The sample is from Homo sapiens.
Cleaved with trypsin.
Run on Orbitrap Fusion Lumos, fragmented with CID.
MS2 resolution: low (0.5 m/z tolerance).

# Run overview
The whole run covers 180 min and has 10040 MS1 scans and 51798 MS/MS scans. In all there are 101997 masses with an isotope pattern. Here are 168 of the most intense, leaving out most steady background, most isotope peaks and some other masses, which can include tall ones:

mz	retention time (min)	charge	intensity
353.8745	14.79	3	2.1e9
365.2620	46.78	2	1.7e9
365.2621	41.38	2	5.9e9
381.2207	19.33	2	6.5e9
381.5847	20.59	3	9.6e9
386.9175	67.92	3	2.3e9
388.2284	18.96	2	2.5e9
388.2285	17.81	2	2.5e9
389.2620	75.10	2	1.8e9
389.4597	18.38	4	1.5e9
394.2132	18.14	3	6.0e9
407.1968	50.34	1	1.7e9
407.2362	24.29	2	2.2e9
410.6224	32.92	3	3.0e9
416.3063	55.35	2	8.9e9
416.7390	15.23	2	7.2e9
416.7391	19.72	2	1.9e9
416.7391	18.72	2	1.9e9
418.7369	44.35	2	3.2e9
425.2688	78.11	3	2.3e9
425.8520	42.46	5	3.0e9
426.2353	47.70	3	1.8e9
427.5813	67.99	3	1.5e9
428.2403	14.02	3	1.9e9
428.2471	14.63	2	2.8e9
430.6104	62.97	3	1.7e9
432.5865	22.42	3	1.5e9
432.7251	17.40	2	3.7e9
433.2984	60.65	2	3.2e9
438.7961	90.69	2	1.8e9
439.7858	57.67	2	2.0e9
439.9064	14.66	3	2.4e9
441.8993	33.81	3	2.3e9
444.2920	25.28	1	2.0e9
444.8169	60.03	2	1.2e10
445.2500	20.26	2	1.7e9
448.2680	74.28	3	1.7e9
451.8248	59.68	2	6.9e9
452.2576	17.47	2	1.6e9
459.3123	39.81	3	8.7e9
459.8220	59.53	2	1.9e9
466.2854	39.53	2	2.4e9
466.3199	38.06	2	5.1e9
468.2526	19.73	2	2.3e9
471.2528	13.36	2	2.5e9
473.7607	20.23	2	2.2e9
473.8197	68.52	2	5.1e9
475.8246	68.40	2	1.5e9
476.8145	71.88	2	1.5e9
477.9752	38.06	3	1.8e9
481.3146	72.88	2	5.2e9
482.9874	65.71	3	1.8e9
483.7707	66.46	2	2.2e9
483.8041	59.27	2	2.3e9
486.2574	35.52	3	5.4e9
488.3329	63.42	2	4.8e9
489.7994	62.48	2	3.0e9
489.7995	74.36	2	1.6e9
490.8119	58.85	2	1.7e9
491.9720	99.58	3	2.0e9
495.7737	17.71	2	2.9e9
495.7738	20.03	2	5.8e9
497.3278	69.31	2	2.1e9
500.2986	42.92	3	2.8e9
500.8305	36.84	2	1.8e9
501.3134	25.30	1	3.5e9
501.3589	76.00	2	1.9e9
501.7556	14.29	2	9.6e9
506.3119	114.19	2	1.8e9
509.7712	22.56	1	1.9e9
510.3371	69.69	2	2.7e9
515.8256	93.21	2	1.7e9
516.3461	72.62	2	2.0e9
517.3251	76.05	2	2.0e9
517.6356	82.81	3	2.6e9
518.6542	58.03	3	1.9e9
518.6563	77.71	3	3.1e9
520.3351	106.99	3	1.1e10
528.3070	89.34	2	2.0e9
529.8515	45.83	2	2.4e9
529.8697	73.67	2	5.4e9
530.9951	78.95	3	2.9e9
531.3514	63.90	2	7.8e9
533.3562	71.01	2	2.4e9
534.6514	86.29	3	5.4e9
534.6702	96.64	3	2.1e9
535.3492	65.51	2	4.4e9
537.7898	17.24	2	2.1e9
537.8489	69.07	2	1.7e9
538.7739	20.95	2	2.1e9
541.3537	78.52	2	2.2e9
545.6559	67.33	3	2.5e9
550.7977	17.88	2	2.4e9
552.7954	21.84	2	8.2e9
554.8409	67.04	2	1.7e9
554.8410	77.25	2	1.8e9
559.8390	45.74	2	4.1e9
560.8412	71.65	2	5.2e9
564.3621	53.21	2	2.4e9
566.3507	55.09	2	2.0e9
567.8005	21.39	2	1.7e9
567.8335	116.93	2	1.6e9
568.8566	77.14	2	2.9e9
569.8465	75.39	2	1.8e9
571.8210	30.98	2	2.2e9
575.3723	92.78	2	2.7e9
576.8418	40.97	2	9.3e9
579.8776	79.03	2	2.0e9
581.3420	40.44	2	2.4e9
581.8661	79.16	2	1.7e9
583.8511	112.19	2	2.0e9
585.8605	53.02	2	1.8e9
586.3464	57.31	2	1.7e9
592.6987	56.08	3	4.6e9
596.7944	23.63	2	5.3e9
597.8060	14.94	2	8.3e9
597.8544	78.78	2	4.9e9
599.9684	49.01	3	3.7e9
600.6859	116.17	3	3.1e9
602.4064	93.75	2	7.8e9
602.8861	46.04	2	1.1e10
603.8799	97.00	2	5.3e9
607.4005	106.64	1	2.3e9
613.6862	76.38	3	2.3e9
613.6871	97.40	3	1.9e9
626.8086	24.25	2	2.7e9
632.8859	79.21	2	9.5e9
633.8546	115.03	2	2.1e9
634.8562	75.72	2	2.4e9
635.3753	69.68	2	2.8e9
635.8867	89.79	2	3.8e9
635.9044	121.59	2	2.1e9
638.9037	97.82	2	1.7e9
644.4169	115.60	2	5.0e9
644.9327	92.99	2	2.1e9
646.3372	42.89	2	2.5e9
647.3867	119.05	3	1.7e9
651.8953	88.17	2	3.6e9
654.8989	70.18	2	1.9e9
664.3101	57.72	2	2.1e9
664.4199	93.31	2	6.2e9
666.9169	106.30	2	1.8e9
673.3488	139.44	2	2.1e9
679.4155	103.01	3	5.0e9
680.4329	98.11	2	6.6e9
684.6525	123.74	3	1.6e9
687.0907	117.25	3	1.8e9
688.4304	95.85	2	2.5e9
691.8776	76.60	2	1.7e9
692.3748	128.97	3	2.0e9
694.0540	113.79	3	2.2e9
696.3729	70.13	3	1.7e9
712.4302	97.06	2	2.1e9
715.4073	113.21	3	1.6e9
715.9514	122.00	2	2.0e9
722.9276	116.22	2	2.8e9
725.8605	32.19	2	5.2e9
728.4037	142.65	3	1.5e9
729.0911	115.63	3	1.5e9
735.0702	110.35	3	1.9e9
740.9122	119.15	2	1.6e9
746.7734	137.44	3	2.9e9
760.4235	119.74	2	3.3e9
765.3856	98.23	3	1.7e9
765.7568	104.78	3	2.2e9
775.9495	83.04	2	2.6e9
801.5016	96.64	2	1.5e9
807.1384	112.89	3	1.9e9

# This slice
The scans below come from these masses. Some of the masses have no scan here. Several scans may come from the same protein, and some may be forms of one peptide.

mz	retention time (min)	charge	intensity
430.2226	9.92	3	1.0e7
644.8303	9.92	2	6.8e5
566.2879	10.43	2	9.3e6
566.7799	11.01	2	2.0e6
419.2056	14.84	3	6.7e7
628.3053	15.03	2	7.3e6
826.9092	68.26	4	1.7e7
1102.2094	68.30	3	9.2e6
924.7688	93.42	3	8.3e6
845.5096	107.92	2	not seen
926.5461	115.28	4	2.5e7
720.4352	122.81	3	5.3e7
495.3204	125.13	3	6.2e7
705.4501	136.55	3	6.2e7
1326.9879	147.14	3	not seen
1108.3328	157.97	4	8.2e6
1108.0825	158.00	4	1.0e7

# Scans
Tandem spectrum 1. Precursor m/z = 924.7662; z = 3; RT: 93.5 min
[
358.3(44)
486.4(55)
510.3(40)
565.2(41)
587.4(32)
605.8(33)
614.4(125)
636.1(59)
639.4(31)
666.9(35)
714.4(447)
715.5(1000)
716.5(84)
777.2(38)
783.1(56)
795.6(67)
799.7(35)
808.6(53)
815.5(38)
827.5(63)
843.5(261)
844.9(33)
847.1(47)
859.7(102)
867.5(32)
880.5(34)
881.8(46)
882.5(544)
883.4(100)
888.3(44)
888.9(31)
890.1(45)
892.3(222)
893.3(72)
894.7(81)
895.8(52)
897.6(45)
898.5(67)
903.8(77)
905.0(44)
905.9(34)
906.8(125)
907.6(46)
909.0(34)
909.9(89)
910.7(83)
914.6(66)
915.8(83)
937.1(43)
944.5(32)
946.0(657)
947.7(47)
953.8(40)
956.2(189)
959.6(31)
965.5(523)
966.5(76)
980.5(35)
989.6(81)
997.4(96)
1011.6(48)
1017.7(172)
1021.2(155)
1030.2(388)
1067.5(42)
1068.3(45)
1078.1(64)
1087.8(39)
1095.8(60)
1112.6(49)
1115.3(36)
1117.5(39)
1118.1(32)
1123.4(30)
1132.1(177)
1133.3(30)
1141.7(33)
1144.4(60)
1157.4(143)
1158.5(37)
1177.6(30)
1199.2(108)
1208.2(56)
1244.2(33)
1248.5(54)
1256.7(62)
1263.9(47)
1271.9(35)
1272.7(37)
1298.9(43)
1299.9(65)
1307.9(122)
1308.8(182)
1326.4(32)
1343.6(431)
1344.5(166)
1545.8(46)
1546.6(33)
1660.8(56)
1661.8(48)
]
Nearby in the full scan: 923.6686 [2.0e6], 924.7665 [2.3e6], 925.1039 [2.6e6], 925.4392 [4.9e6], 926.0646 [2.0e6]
Match: [+229.1629]-QQIDELRDSDSVC[+57.0215]DSGVETSFR
Probability: 99%
From: Nuclear factor NF-kappa-B p105 subunit (NFKB1, P19838)
Matched peaks:
| m/z | ion |
|---|---|
| 358.3 | b1 |
| 486.4 | b2 |
| 510.3 | y4 |
| 614.4 | b8++ |
| 639.4 | y5 |
| 714.4 | b4 |
| 715.5 | b10++ |
| 808.6 | b12++ |
| 843.5 | b5 |
| 882.5 | y8 |
| 883.4 | y8 isotope |
| 909.0 | y16++ |
| 946.0 | b14++ |
| 965.5 | y17++ |
| 989.6 | b15++ |
| 997.4 | y9 |
| 1017.7 | b16++ |
| 1021.2 | y18-H2O++ |
| 1030.2 | y18++ |
| 1067.5 | b17++ |
| 1112.6 | b7 |
| 1132.1 | b18++ |
| 1157.4 | y10 |
| 1158.5 | y10 isotope |
| 1199.2 | y21-H2O++ |
| 1208.2 | y21++ |
| 1256.7 | y11 |
| 1343.6 | y12 |
| 1344.5 | y12 isotope |
| 1660.8 | y15 |
| 1661.8 | y15 isotope |

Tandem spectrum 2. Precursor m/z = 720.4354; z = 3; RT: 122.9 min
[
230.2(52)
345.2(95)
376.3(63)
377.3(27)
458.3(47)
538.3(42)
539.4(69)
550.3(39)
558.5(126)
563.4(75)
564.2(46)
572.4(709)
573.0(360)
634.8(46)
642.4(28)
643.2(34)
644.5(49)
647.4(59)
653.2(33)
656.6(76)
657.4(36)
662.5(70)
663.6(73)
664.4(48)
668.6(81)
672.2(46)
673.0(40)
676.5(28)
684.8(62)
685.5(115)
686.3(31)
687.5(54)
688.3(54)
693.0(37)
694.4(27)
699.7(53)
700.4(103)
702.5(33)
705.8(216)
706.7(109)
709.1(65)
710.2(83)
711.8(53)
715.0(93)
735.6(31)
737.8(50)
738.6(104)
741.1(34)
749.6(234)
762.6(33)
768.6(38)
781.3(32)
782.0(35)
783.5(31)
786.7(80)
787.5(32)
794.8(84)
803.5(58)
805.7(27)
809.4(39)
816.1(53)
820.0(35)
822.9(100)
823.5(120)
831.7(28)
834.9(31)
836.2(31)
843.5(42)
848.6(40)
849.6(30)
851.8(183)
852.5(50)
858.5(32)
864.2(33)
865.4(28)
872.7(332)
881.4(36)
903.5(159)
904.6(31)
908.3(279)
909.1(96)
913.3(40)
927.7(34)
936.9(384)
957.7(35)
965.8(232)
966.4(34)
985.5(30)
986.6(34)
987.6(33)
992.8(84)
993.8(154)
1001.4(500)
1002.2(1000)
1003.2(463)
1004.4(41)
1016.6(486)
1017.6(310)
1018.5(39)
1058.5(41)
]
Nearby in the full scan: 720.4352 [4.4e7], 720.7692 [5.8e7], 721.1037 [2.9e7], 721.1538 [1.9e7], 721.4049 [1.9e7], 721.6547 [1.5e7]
Match: [+229.1629]-DINITK[+229.1629]PASVFVQLR
Probability: 99%
From: Nuclear factor NF-kappa-B p105 subunit (NFKB1, P19838)
Matched peaks:
| m/z | ion |
|---|---|
| 345.2 | b1 |
| 458.3 | b2 |
| 572.4 | b3 |
| 662.5 | y5 |
| 685.5 | b4 |
| 686.3 | b4 isotope |
| 749.6 | b10++ |
| 786.7 | b5 |
| 787.5 | b5 isotope |
| 794.8 | y12++ |
| 822.9 | b11++ |
| 848.6 | y7 |
| 851.8 | y13++ |
| 872.7 | b12++ |
| 908.3 | y14++ |
| 936.9 | b13++ |
| 1016.6 | y9 |
| 1017.6 | y9 isotope |

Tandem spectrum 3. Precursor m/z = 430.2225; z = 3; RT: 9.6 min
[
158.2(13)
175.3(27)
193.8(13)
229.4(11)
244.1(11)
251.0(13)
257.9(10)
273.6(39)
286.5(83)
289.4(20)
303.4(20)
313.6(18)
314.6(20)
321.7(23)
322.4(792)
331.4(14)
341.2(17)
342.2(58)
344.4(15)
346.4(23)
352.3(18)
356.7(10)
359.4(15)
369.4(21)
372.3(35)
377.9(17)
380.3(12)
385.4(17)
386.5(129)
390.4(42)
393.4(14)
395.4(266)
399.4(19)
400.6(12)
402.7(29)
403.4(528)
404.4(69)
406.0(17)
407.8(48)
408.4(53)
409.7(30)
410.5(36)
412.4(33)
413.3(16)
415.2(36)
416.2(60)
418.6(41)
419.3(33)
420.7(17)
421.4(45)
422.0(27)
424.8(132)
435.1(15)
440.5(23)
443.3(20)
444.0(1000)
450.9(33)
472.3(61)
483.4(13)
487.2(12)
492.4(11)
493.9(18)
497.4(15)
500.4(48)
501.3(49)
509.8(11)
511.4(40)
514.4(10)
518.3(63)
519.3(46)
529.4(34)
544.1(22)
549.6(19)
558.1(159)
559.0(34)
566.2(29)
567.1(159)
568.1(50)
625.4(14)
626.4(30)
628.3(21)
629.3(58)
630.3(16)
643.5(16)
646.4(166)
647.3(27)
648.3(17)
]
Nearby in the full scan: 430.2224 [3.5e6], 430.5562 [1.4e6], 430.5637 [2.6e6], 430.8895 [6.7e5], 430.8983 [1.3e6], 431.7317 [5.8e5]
Match: [+229.1629]-RAADQN[+0.9840]GGGGR
Probability: 99%
From: Derlin-1 (DERL1, Q9BUN8)
Matched peaks:
| m/z | ion |
|---|---|
| 175.3 | y1 |
| 289.4 | y3 |
| 322.4 | b4++ |
| 346.4 | y4 |
| 386.5 | b5++ or b1 |
| 403.4 | y5 |
| 404.4 | y5 isotope |
| 444.0 | b6++ |
| 518.3 | y6 |
| 558.1 | b10++ |
| 646.4 | y7 |
| 647.3 | y7 isotope |

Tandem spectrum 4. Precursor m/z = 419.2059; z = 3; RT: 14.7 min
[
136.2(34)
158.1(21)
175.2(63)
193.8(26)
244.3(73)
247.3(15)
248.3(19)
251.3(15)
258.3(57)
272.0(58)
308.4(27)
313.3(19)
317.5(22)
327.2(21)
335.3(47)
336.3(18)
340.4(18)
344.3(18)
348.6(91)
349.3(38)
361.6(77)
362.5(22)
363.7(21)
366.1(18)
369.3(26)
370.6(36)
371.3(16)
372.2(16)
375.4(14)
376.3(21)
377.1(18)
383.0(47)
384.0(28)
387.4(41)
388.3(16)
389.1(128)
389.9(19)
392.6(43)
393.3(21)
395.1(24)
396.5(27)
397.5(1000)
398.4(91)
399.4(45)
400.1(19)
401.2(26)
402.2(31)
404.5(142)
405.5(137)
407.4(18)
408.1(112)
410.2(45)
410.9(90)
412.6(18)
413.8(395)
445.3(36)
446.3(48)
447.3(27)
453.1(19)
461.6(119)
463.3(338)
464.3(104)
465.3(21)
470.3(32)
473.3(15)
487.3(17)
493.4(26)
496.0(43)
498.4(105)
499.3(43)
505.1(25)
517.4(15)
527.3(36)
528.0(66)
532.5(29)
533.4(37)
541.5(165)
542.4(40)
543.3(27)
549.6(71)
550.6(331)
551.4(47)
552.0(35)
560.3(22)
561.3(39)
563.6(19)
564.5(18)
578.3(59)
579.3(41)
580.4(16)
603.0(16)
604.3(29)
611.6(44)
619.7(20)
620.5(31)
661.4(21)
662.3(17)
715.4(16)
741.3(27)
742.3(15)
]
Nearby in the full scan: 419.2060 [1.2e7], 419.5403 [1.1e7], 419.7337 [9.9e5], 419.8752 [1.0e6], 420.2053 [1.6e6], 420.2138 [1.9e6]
Match: [+229.1629]-REYDQC[+57.0215]R
Probability: 99%
From: UBX domain-containing protein 1 (UBXN1, Q04323)
Matched peaks:
| m/z | ion |
|---|---|
| 136.2 | Y immonium |
| 175.2 | y1 |
| 335.3 | y2 |
| 397.5 | b4++ |
| 461.6 | b5++ |
| 463.3 | y3 |
| 464.3 | y3 isotope |
| 498.4 | b2-NH3 |
| 499.3 | b2-NH3 isotope |
| 541.5 | b6++ |
| 578.3 | y4 |
| 741.3 | y5 |
| 742.3 | y5 isotope |

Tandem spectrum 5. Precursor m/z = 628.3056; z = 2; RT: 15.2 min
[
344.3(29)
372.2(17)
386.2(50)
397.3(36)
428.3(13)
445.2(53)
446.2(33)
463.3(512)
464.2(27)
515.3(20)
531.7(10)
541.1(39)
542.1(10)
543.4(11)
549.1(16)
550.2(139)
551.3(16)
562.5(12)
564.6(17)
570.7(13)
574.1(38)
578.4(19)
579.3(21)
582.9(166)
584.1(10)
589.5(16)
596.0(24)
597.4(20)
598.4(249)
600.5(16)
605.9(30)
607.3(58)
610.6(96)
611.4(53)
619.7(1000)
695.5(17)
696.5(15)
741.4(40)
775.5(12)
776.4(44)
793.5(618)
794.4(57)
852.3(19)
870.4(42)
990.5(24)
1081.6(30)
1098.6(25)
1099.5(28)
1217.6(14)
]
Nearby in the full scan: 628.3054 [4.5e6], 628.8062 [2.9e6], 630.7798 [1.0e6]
The same neutral mass as scan 4, at another charge. The peaks in common include that scan's b4++, y3 and y5.
Match: [+229.1629]-REYDQC[+57.0215]R
Probability: 99%
From: UBX domain-containing protein 1 (UBXN1, Q04323)
Matched peaks:
| m/z | ion |
|---|---|
| 386.2 | b1 |
| 397.3 | b4++ |
| 445.2 | y3-H2O |
| 463.3 | y3 |
| 464.2 | y3 isotope |
| 619.7 | precursor-H2O++ |
| 741.4 | y5 |
| 776.4 | b4-NH3 |
| 793.5 | b4 |
| 794.4 | b4 isotope |
| 870.4 | y6 |
| 1081.6 | b6 |

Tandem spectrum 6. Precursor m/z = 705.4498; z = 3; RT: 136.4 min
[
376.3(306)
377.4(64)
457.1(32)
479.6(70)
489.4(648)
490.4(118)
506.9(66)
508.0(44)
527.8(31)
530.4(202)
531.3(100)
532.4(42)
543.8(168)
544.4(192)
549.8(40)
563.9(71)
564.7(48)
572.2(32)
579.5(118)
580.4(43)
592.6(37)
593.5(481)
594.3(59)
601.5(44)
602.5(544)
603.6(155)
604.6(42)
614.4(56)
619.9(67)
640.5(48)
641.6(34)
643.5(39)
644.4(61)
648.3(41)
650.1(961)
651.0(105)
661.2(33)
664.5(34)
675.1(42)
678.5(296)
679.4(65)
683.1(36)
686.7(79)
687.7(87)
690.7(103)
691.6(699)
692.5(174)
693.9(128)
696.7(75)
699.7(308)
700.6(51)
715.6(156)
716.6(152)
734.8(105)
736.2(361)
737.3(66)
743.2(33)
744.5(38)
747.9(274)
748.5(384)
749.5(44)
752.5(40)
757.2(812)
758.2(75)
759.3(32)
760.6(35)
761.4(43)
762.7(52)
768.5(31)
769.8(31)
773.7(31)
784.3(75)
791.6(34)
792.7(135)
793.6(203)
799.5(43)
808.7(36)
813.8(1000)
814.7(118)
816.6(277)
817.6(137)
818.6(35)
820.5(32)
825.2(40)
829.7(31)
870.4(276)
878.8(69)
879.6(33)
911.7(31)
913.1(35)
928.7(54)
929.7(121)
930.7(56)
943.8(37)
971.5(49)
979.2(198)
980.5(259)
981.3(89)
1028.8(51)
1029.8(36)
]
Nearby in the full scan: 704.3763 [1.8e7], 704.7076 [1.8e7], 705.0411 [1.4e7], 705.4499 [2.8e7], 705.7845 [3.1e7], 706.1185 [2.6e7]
Match: [+229.1629]-EK[+229.1629]PGSEVLTLLLK[+229.1629]
Probability: 99%
From: Telomere-associated protein RIF1 (RIF1, Q5UIP0)
Matched peaks:
| m/z | ion |
|---|---|
| 376.3 | y1 |
| 377.4 | y1 isotope |
| 489.4 | y2 |
| 490.4 | y2 isotope |
| 543.8 | b6++ |
| 579.5 | y8++ |
| 593.5 | b7++ |
| 602.5 | y3 |
| 603.6 | y3 isotope |
| 650.1 | b8++ |
| 715.6 | y4 |
| 757.2 | b10++ |
| 813.8 | b11++ |
| 816.6 | y5 |
| 817.6 | y5 isotope |
| 929.7 | y6 |
| 930.7 | y6 isotope |
| 1028.8 | y7 |
| 1029.8 | y7 isotope |

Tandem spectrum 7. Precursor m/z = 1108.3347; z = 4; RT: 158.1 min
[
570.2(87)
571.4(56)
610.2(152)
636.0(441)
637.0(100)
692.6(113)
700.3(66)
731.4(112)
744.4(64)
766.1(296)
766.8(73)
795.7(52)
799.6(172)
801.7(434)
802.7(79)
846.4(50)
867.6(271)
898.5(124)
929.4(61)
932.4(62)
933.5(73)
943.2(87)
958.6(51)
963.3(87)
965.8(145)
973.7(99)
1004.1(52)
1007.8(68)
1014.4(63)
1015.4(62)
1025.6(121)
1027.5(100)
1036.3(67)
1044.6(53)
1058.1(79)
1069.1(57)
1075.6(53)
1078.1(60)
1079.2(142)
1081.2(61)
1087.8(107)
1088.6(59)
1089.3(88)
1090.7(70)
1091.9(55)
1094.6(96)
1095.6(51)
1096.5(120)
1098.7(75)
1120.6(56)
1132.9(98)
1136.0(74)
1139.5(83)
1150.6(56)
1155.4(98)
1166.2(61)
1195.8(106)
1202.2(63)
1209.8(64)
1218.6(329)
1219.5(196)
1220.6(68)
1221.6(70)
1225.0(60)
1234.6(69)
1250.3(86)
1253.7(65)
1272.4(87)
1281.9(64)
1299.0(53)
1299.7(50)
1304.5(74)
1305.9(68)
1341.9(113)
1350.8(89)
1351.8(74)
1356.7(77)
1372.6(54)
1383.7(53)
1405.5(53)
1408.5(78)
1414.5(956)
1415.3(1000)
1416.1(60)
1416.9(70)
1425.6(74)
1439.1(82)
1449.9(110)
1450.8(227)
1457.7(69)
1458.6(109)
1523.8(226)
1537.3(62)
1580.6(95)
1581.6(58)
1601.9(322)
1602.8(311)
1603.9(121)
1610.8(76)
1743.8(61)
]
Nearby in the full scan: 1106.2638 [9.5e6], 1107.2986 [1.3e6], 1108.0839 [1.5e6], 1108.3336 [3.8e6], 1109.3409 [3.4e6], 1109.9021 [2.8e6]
Match: [+229.1629]-TALQTPALNMLFAPPGALYAEVPVPSSLMPDTDQGFLLGR isolated at M+2
Probability: 80%
Alternatives: [+229.1629]-TALQTPALNMLFAPPGALYAEVPVPSSLMPDTDQ[+0.9840]GFLLGR isolated at M+1 (10%)
From: 3'-5' exoribonuclease HELZ2 (HELZ2, Q9BYK8)
Matched peaks (best match):
| m/z | ion |
|---|---|
| 636.0 | b10++ |
| 692.6 | b11++ |
| 744.4 | b5 |
| 766.1 | b12++ |
| 801.7 | b13++ |
| 867.6 | y16++ |
| 898.5 | b15++ |
| 965.8 | y18++ |
| 1025.6 | b8 |
| 1139.5 | b9 |
| 1218.6 | y11 |
| 1219.5 | y11 isotope |
| 1250.3 | b22++ |
| 1383.7 | b11 |
| 1414.5 | y27++ |
| 1449.9 | y28++ |
| 1601.9 | b13 |
| 1602.8 | b13 isotope |

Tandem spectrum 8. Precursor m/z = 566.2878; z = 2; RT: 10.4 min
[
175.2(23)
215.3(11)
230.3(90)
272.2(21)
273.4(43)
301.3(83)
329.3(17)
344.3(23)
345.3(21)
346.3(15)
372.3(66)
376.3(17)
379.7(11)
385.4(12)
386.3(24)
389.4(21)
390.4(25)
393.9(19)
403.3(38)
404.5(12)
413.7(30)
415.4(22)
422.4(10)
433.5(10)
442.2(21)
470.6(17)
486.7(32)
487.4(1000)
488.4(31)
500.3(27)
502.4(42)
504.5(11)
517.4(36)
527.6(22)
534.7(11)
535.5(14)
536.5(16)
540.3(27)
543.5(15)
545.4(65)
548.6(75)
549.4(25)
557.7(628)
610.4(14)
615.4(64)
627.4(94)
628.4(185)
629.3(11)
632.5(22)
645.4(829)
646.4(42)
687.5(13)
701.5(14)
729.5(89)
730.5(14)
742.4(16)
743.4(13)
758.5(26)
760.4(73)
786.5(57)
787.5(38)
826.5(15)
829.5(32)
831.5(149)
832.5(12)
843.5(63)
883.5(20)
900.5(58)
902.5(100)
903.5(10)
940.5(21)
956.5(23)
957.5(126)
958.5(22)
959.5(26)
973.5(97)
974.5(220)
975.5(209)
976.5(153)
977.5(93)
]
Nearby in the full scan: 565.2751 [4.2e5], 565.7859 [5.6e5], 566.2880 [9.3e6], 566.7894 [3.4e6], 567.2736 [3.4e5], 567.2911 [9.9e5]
Match: [+229.1629]-AADQNGGGGR
Probability: 99%
From: Derlin-1 (DERL1, Q9BUN8)
Matched peaks:
| m/z | ion |
|---|---|
| 175.2 | y1 |
| 272.2 | y3-NH3 |
| 273.4 | a1 |
| 301.3 | b1 |
| 344.3 | a2 |
| 372.3 | b2 |
| 386.3 | y5-NH3 |
| 403.3 | y5 |
| 487.4 | b3 |
| 488.4 | b3 isotope |
| 500.3 | y6-NH3 |
| 517.4 | y6 |
| 557.7 | precursor-H2O++ |
| 615.4 | b4 |
| 627.4 | y7-H2O |
| 628.4 | y7-NH3 |
| 629.3 | y7-NH3 isotope |
| 645.4 | y7 |
| 646.4 | y7 isotope |
| 729.5 | b5 |
| 730.5 | b5 isotope |
| 758.5 | a6 |
| 760.4 | y8 |
| 786.5 | b6 |
| 831.5 | y9 |
| 832.5 | y9 isotope |
| 843.5 | b7 |
| 883.5 | b8-NH3 |
| 900.5 | b8 |
| 940.5 | b9-NH3 |
| 957.5 | b9 |
| 958.5 | b9 isotope |

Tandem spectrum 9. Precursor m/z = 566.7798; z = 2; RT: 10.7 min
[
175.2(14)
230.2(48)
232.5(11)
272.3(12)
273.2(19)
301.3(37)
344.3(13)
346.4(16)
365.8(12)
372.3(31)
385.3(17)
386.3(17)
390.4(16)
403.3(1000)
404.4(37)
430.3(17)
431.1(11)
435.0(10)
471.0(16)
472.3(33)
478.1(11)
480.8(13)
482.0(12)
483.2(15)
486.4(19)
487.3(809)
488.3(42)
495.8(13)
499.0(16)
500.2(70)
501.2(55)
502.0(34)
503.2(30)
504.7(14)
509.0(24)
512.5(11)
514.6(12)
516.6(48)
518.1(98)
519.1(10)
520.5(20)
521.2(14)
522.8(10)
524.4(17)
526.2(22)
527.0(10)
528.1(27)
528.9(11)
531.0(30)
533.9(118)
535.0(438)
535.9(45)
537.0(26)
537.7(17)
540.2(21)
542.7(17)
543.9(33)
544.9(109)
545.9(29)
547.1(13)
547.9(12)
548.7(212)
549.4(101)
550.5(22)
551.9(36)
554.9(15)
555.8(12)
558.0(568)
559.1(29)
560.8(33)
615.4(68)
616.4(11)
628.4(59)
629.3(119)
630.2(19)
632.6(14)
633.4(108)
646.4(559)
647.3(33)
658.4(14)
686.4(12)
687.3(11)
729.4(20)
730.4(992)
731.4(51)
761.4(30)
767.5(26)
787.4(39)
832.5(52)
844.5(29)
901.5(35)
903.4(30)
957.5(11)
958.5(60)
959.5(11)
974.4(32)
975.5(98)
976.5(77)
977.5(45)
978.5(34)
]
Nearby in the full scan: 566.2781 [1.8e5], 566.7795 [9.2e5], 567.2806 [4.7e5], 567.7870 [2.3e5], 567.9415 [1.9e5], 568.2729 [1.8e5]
Against scan 8, the neutral mass is about 0.98 Da heavier. Recurring here: scan 8's b1, b2, b3, b4 and y5.
Match: [+229.1629]-AADQN[+0.9840]GGGGR
Probability: 99%
From: Derlin-1 (DERL1, Q9BUN8)
Matched peaks:
| m/z | ion |
|---|---|
| 301.3 | b1 |
| 372.3 | b2 |
| 403.3 | y5 |
| 404.4 | y5 isotope |
| 487.3 | b3 |
| 488.3 | b3 isotope |
| 558.0 | precursor-H2O++ |
| 615.4 | b4 |
| 616.4 | b4 isotope |
| 628.4 | y7-H2O |
| 629.3 | y7-NH3 |
| 630.2 | y7-NH3 isotope |
| 646.4 | y7 |
| 647.3 | y7 isotope |
| 730.4 | b5 |
| 731.4 | b5 isotope |
| 761.4 | y8 |
| 787.4 | b6 |
| 832.5 | y9 |
| 844.5 | b7 |
| 901.5 | b8 |
| 958.5 | b9 |
| 959.5 | b9 isotope |

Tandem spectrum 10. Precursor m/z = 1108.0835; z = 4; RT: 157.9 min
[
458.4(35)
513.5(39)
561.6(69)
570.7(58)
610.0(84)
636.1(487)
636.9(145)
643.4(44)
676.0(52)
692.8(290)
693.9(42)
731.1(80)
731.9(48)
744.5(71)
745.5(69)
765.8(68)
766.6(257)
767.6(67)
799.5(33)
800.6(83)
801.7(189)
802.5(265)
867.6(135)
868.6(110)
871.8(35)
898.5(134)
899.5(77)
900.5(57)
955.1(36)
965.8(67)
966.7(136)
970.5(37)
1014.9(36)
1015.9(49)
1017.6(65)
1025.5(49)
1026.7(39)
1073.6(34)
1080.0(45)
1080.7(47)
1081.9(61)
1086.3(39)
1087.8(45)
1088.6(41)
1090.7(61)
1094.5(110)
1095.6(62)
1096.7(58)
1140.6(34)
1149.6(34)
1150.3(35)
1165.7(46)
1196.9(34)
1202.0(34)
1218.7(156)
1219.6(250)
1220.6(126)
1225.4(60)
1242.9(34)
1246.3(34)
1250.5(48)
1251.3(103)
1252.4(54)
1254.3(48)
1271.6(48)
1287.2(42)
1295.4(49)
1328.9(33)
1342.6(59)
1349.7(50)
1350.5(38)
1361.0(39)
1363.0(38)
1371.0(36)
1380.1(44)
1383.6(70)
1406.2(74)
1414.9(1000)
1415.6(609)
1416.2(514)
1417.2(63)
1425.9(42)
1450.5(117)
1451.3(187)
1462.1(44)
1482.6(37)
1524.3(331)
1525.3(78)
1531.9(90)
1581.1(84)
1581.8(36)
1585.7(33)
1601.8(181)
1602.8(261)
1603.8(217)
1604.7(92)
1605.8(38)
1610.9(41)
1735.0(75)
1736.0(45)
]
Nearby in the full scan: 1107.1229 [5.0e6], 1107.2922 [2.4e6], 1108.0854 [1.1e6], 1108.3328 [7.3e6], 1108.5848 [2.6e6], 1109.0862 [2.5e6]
Match: [+229.1629]-TALQTPALNMLFAPPGALYAEVPVPSSLMPDTDQGFLLGR isolated at M+1
Probability: 65%
Alternatives: [+229.1629]-TALQTPALN[+0.9840]MLFAPPGALYAEVPVPSSLMPDTDQGFLLGR (20%)
From: 3'-5' exoribonuclease HELZ2 (HELZ2, Q9BYK8)
Matched peaks (best match):
| m/z | ion |
|---|---|
| 458.4 | y4 |
| 610.0 | y11++ |
| 636.1 | b10++ |
| 643.4 | b4 |
| 744.5 | b5 |
| 801.7 | b13++ |
| 867.6 | y16++ |
| 898.5 | b15++ |
| 1025.5 | b8 |
| 1026.7 | b8 isotope |
| 1218.7 | y11 |
| 1349.7 | y12 |
| 1350.5 | y12 isotope |
| 1601.8 | b13 |

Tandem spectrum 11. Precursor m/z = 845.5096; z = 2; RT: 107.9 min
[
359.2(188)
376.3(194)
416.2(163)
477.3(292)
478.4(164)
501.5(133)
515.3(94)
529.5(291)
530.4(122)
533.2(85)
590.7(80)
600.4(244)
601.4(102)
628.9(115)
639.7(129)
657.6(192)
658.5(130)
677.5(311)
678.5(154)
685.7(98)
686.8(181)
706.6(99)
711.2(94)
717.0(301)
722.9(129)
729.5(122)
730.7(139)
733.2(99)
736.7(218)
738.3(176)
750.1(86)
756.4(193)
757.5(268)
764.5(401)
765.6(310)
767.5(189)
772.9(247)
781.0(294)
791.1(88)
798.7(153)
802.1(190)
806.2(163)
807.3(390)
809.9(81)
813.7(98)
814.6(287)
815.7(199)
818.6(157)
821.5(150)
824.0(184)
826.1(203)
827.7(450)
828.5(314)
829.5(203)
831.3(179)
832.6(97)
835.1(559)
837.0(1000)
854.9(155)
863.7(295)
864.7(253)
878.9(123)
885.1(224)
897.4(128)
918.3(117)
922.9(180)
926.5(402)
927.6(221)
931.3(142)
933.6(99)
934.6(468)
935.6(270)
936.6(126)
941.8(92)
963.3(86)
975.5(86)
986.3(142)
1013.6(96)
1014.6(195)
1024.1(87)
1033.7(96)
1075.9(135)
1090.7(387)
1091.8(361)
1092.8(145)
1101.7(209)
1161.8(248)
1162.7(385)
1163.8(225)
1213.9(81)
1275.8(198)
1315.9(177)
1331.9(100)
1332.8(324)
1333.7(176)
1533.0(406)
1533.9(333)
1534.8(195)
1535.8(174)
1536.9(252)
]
Match: [+229.1629]-EGIAGVAVSSITK[+229.1629]
Probability: 99%
From: 3'-5' exoribonuclease HELZ2 (HELZ2, Q9BYK8)
Matched peaks:
| m/z | ion |
|---|---|
| 359.2 | b1 |
| 376.3 | y1 |
| 416.2 | b2 |
| 477.3 | y2 |
| 501.5 | a3 |
| 600.4 | b4 |
| 601.4 | b4 isotope |
| 657.6 | b5 or y12-H2O++ |
| 677.5 | y4 |
| 678.5 | y4 isotope |
| 756.4 | b6 |
| 764.5 | y5 |
| 827.7 | b7 |
| 863.7 | y6 |
| 926.5 | b8 |
| 927.6 | b8 isotope |
| 934.6 | y7 |
| 935.6 | y7 isotope |
| 1013.6 | b9 |
| 1033.7 | y8 |
| 1090.7 | y9 |
| 1161.8 | y10 |
| 1331.9 | y12 |

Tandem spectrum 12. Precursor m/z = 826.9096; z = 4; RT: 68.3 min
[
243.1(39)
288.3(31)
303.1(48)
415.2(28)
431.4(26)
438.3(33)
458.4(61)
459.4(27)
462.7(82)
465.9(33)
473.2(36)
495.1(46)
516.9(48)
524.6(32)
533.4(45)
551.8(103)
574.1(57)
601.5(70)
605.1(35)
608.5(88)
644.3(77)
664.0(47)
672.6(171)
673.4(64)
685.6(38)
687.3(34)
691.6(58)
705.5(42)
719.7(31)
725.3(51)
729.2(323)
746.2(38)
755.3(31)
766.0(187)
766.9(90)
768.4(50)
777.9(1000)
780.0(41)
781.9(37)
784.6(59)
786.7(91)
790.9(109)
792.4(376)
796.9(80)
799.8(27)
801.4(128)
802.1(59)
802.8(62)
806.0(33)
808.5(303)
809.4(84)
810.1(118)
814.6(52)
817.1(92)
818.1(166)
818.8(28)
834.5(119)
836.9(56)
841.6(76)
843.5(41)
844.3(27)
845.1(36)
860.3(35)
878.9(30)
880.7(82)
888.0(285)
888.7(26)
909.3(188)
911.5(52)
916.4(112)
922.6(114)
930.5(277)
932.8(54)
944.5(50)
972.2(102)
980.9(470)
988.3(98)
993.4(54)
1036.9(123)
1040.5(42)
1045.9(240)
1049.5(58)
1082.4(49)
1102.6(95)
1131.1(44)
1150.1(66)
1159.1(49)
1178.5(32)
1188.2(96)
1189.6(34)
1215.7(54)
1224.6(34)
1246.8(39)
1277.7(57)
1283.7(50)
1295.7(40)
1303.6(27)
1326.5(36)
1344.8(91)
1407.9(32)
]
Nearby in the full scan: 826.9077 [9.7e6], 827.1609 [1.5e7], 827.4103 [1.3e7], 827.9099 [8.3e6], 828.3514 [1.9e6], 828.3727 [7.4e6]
Match: [+229.1629]-EPTSSEQGGLEGSGSAAGEGK[+229.1629]PALSEEER
Probability: 99%
From: UBX domain-containing protein 1 (UBXN1, Q04323)
Matched peaks:
| m/z | ion |
|---|---|
| 415.2 | y3-H2O |
| 438.3 | b2-H2O |
| 551.8 | b9++ |
| 608.5 | b10++ |
| 729.2 | y20-H2O+++ |
| 766.0 | y12++ |
| 801.4 | y13++ |
| 817.1 | b15++ |
| 836.9 | y14++ |
| 880.7 | y15++ |
| 888.0 | b17++ or y25+++ |
| 909.3 | y16++ |
| 916.4 | b18++ |
| 930.5 | y8 |
| 972.2 | b19-H2O++ or y18-H2O++ |
| 980.9 | b19++ or y18++ |
| 988.3 | b7 |
| 1045.9 | y19++ |
| 1102.6 | b9 |
| 1159.1 | y22++ |
| 1188.2 | b21++ |
| 1215.7 | b10 |
| 1344.8 | y10 or b11 |

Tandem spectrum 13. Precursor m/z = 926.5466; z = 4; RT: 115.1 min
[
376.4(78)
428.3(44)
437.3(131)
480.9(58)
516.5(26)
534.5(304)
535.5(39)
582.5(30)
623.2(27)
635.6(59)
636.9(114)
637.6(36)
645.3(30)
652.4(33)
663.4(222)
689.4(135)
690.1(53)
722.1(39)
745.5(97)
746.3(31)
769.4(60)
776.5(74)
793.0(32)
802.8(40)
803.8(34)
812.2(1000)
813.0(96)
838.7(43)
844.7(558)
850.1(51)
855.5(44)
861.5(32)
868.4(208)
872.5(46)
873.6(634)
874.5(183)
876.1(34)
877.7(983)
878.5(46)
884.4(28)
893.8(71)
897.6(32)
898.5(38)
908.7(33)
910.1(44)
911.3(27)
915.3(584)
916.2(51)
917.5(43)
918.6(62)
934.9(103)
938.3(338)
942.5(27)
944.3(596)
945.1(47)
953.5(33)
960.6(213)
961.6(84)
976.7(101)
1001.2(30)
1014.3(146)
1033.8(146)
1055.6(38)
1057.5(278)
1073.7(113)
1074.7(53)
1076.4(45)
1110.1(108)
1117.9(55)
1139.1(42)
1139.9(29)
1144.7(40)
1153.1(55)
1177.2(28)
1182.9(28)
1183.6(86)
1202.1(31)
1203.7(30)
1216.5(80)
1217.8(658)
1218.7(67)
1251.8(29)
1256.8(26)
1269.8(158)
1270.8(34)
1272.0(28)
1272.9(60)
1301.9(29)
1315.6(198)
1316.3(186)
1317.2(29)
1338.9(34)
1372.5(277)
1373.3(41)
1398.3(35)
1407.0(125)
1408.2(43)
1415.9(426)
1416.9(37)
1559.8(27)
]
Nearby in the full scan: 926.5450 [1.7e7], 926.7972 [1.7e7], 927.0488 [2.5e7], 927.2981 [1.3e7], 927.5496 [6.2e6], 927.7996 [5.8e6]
Match: [+229.1629]-TLVNK[+229.1629]EEPPK[+229.1629]ELPAAEPVLSPLEGTK[+229.1629]
Probability: 99%
From: Polymerase delta-interacting protein 3 (POLDIP3, Q9BY77)
Matched peaks:
| m/z | ion |
|---|---|
| 376.4 | y1 |
| 437.3 | y6++ |
| 534.5 | y3 |
| 535.5 | y3 isotope |
| 636.9 | b7++ |
| 663.4 | y4 |
| 745.5 | b14+++ |
| 776.5 | y5 |
| 812.2 | b16+++ |
| 844.7 | b17+++ |
| 855.5 | y6-H2O |
| 873.6 | y6 |
| 874.5 | y6 isotope |
| 876.1 | y15++ |
| 877.7 | b18+++ |
| 915.3 | b19+++ |
| 944.3 | b20+++ |
| 960.6 | y7 |
| 961.6 | y7 isotope |
| 976.7 | b21+++ |
| 1014.3 | b22+++ |
| 1033.8 | b12++ |
| 1057.5 | b23+++ |
| 1073.7 | y8 |
| 1074.7 | y8 isotope |
| 1110.1 | y17-H2O++ or b25+++ |
| 1117.9 | b14++ |
| 1217.8 | b16++ |
| 1251.8 | y10-H2O |
| 1269.8 | y10 |
| 1270.8 | y10 isotope |
| 1315.6 | b18++ |
| 1372.5 | b19++ |
| 1407.0 | b20-H2O++ |
| 1415.9 | b20++ |

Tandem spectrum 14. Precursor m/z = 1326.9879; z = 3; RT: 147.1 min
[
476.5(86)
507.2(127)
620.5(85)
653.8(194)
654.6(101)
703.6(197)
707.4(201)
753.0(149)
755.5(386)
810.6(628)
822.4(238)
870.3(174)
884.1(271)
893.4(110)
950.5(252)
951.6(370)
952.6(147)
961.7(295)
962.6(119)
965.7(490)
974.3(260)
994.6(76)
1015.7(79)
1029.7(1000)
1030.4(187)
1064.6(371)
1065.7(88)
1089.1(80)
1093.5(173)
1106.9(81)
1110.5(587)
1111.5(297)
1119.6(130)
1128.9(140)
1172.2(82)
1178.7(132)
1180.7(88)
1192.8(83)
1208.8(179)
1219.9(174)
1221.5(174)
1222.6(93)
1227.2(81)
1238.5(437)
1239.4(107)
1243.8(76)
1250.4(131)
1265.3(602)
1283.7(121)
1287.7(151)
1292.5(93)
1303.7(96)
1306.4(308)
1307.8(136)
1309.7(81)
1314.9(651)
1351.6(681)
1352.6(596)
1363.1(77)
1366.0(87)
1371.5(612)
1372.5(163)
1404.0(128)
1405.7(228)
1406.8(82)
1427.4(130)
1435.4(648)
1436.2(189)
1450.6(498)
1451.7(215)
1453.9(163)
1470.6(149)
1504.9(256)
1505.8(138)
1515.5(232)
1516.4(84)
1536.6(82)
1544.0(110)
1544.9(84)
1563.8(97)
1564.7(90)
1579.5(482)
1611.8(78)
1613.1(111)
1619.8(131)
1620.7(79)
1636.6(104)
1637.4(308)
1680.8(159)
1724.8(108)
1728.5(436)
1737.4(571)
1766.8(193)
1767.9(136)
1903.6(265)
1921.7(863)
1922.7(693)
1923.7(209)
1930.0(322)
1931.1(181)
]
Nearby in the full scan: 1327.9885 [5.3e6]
Match: [+229.1629]-HLFQPVINQVVDFYQPTC[+57.0215]IVLQC[+57.0215]GADSLGC[+57.0215]DR
Probability: 99%
From: Histone deacetylase 3 (HDAC3, O15379)
Matched peaks:
| m/z | ion |
|---|---|
| 476.5 | b6++ |
| 507.2 | y4 |
| 653.8 | b9++ |
| 703.6 | b10++ |
| 707.4 | y6 |
| 753.0 | b11++ |
| 755.5 | b4 |
| 810.6 | b12++ |
| 822.4 | y7 |
| 884.1 | b13++ |
| 893.4 | y8 |
| 950.5 | y9 |
| 951.6 | b6 |
| 952.6 | b6 isotope |
| 961.7 | y17++ |
| 965.7 | b14++ |
| 1029.7 | b15++ |
| 1064.6 | b7 |
| 1065.7 | b7 isotope |
| 1093.5 | y10-NH3 |
| 1106.9 | y19++ |
| 1110.5 | y10 |
| 1111.5 | y10 isotope |
| 1119.6 | b17-H2O++ |
| 1128.9 | b17++ |
| 1178.7 | b8 |
| 1180.7 | y20++ |
| 1208.8 | b18++ |
| 1221.5 | y11-NH3 |
| 1222.6 | y11-NH3 isotope |
| 1238.5 | y11 |
| 1239.4 | y11 isotope |
| 1265.3 | b19++ |
| 1287.7 | y22++ |
| 1314.9 | b20++ |
| 1351.6 | y12 |
| 1352.6 | y12 isotope |
| 1363.1 | b21-NH3++ |
| 1371.5 | b21++ |
| 1405.7 | b10 |
| 1406.8 | b10 isotope |
| 1435.4 | b22++ |
| 1450.6 | y13 |
| 1451.7 | y13 isotope |
| 1504.9 | b11 |
| 1505.8 | b11 isotope |
| 1515.5 | b23++ |
| 1544.0 | b24++ |
| 1563.8 | y14 |
| 1564.7 | y14 isotope |
| 1579.5 | b25++ |
| 1613.1 | y28++ |
| 1619.8 | b12 |
| 1620.7 | b12 isotope |
| 1680.8 | b27++ |
| 1766.8 | b13 |
| 1767.9 | b13 isotope |
| 1921.7 | y17 |
| 1922.7 | y17 isotope |
| 1930.0 | b14 |
| 1931.1 | b14 isotope |

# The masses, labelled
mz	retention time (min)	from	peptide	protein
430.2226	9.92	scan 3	[+229.1629]-RAADQN[+0.9840]GGGGR	DERL1
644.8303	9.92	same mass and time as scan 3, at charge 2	[+229.1629]-RAADQN[+0.9840]GGGGR	DERL1
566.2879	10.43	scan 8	[+229.1629]-AADQNGGGGR	DERL1
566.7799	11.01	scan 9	[+229.1629]-AADQN[+0.9840]GGGGR	DERL1
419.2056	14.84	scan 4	[+229.1629]-REYDQC[+57.0215]R	UBXN1
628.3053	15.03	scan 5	[+229.1629]-REYDQC[+57.0215]R	UBXN1
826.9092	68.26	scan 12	[+229.1629]-EPTSSEQGGLEGSGSAAGEGK[+229.1629]PALSEEER	UBXN1
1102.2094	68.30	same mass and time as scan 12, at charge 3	[+229.1629]-EPTSSEQGGLEGSGSAAGEGK[+229.1629]PALSEEER	UBXN1
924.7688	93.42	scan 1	[+229.1629]-QQIDELRDSDSVC[+57.0215]DSGVETSFR	NFKB1
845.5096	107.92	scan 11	[+229.1629]-EGIAGVAVSSITK[+229.1629]	HELZ2
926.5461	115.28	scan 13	[+229.1629]-TLVNK[+229.1629]EEPPK[+229.1629]ELPAAEPVLSPLEGTK[+229.1629]	POLDIP3
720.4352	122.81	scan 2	[+229.1629]-DINITK[+229.1629]PASVFVQLR	NFKB1
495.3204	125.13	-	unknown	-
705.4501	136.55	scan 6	[+229.1629]-EK[+229.1629]PGSEVLTLLLK[+229.1629]	RIF1
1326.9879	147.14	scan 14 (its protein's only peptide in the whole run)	[+229.1629]-HLFQPVINQVVDFYQPTC[+57.0215]IVLQC[+57.0215]GADSLGC[+57.0215]DR	HDAC3 (rests on one peptide)
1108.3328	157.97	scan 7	[+229.1629]-TALQTPALNMLFAPPGALYAEVPVPSSLMPDTDQGFLLGR isolated at M+2 (uncertain)	HELZ2
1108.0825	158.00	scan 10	[+229.1629]-TALQTPALNMLFAPPGALYAEVPVPSSLMPDTDQGFLLGR isolated at M+1 (modification uncertain)	HELZ2

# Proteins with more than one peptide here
- Scans 1 and 2: 2 peptides of Nuclear factor NF-kappa-B p105 subunit (NFKB1, P19838). These scans cover residues 320-334 and 913-934 of its 968 residues.
- Scans 3, 8 and 9: 2 peptides of Derlin-1 (DERL1, Q9BUN8). These scans cover residues 229-239 of its 251 residues.
- Scans 4, 5 and 12: 2 peptides of UBX domain-containing protein 1 (UBXN1, Q04323). These scans cover residues 63-91 and 209-215 of its 297 residues.
- Scans 7, 10 and 11: 2 peptides of 3'-5' exoribonuclease HELZ2 (HELZ2, Q9BYK8). These scans cover residues 621-660 and 2785-2797 of its 2896 residues.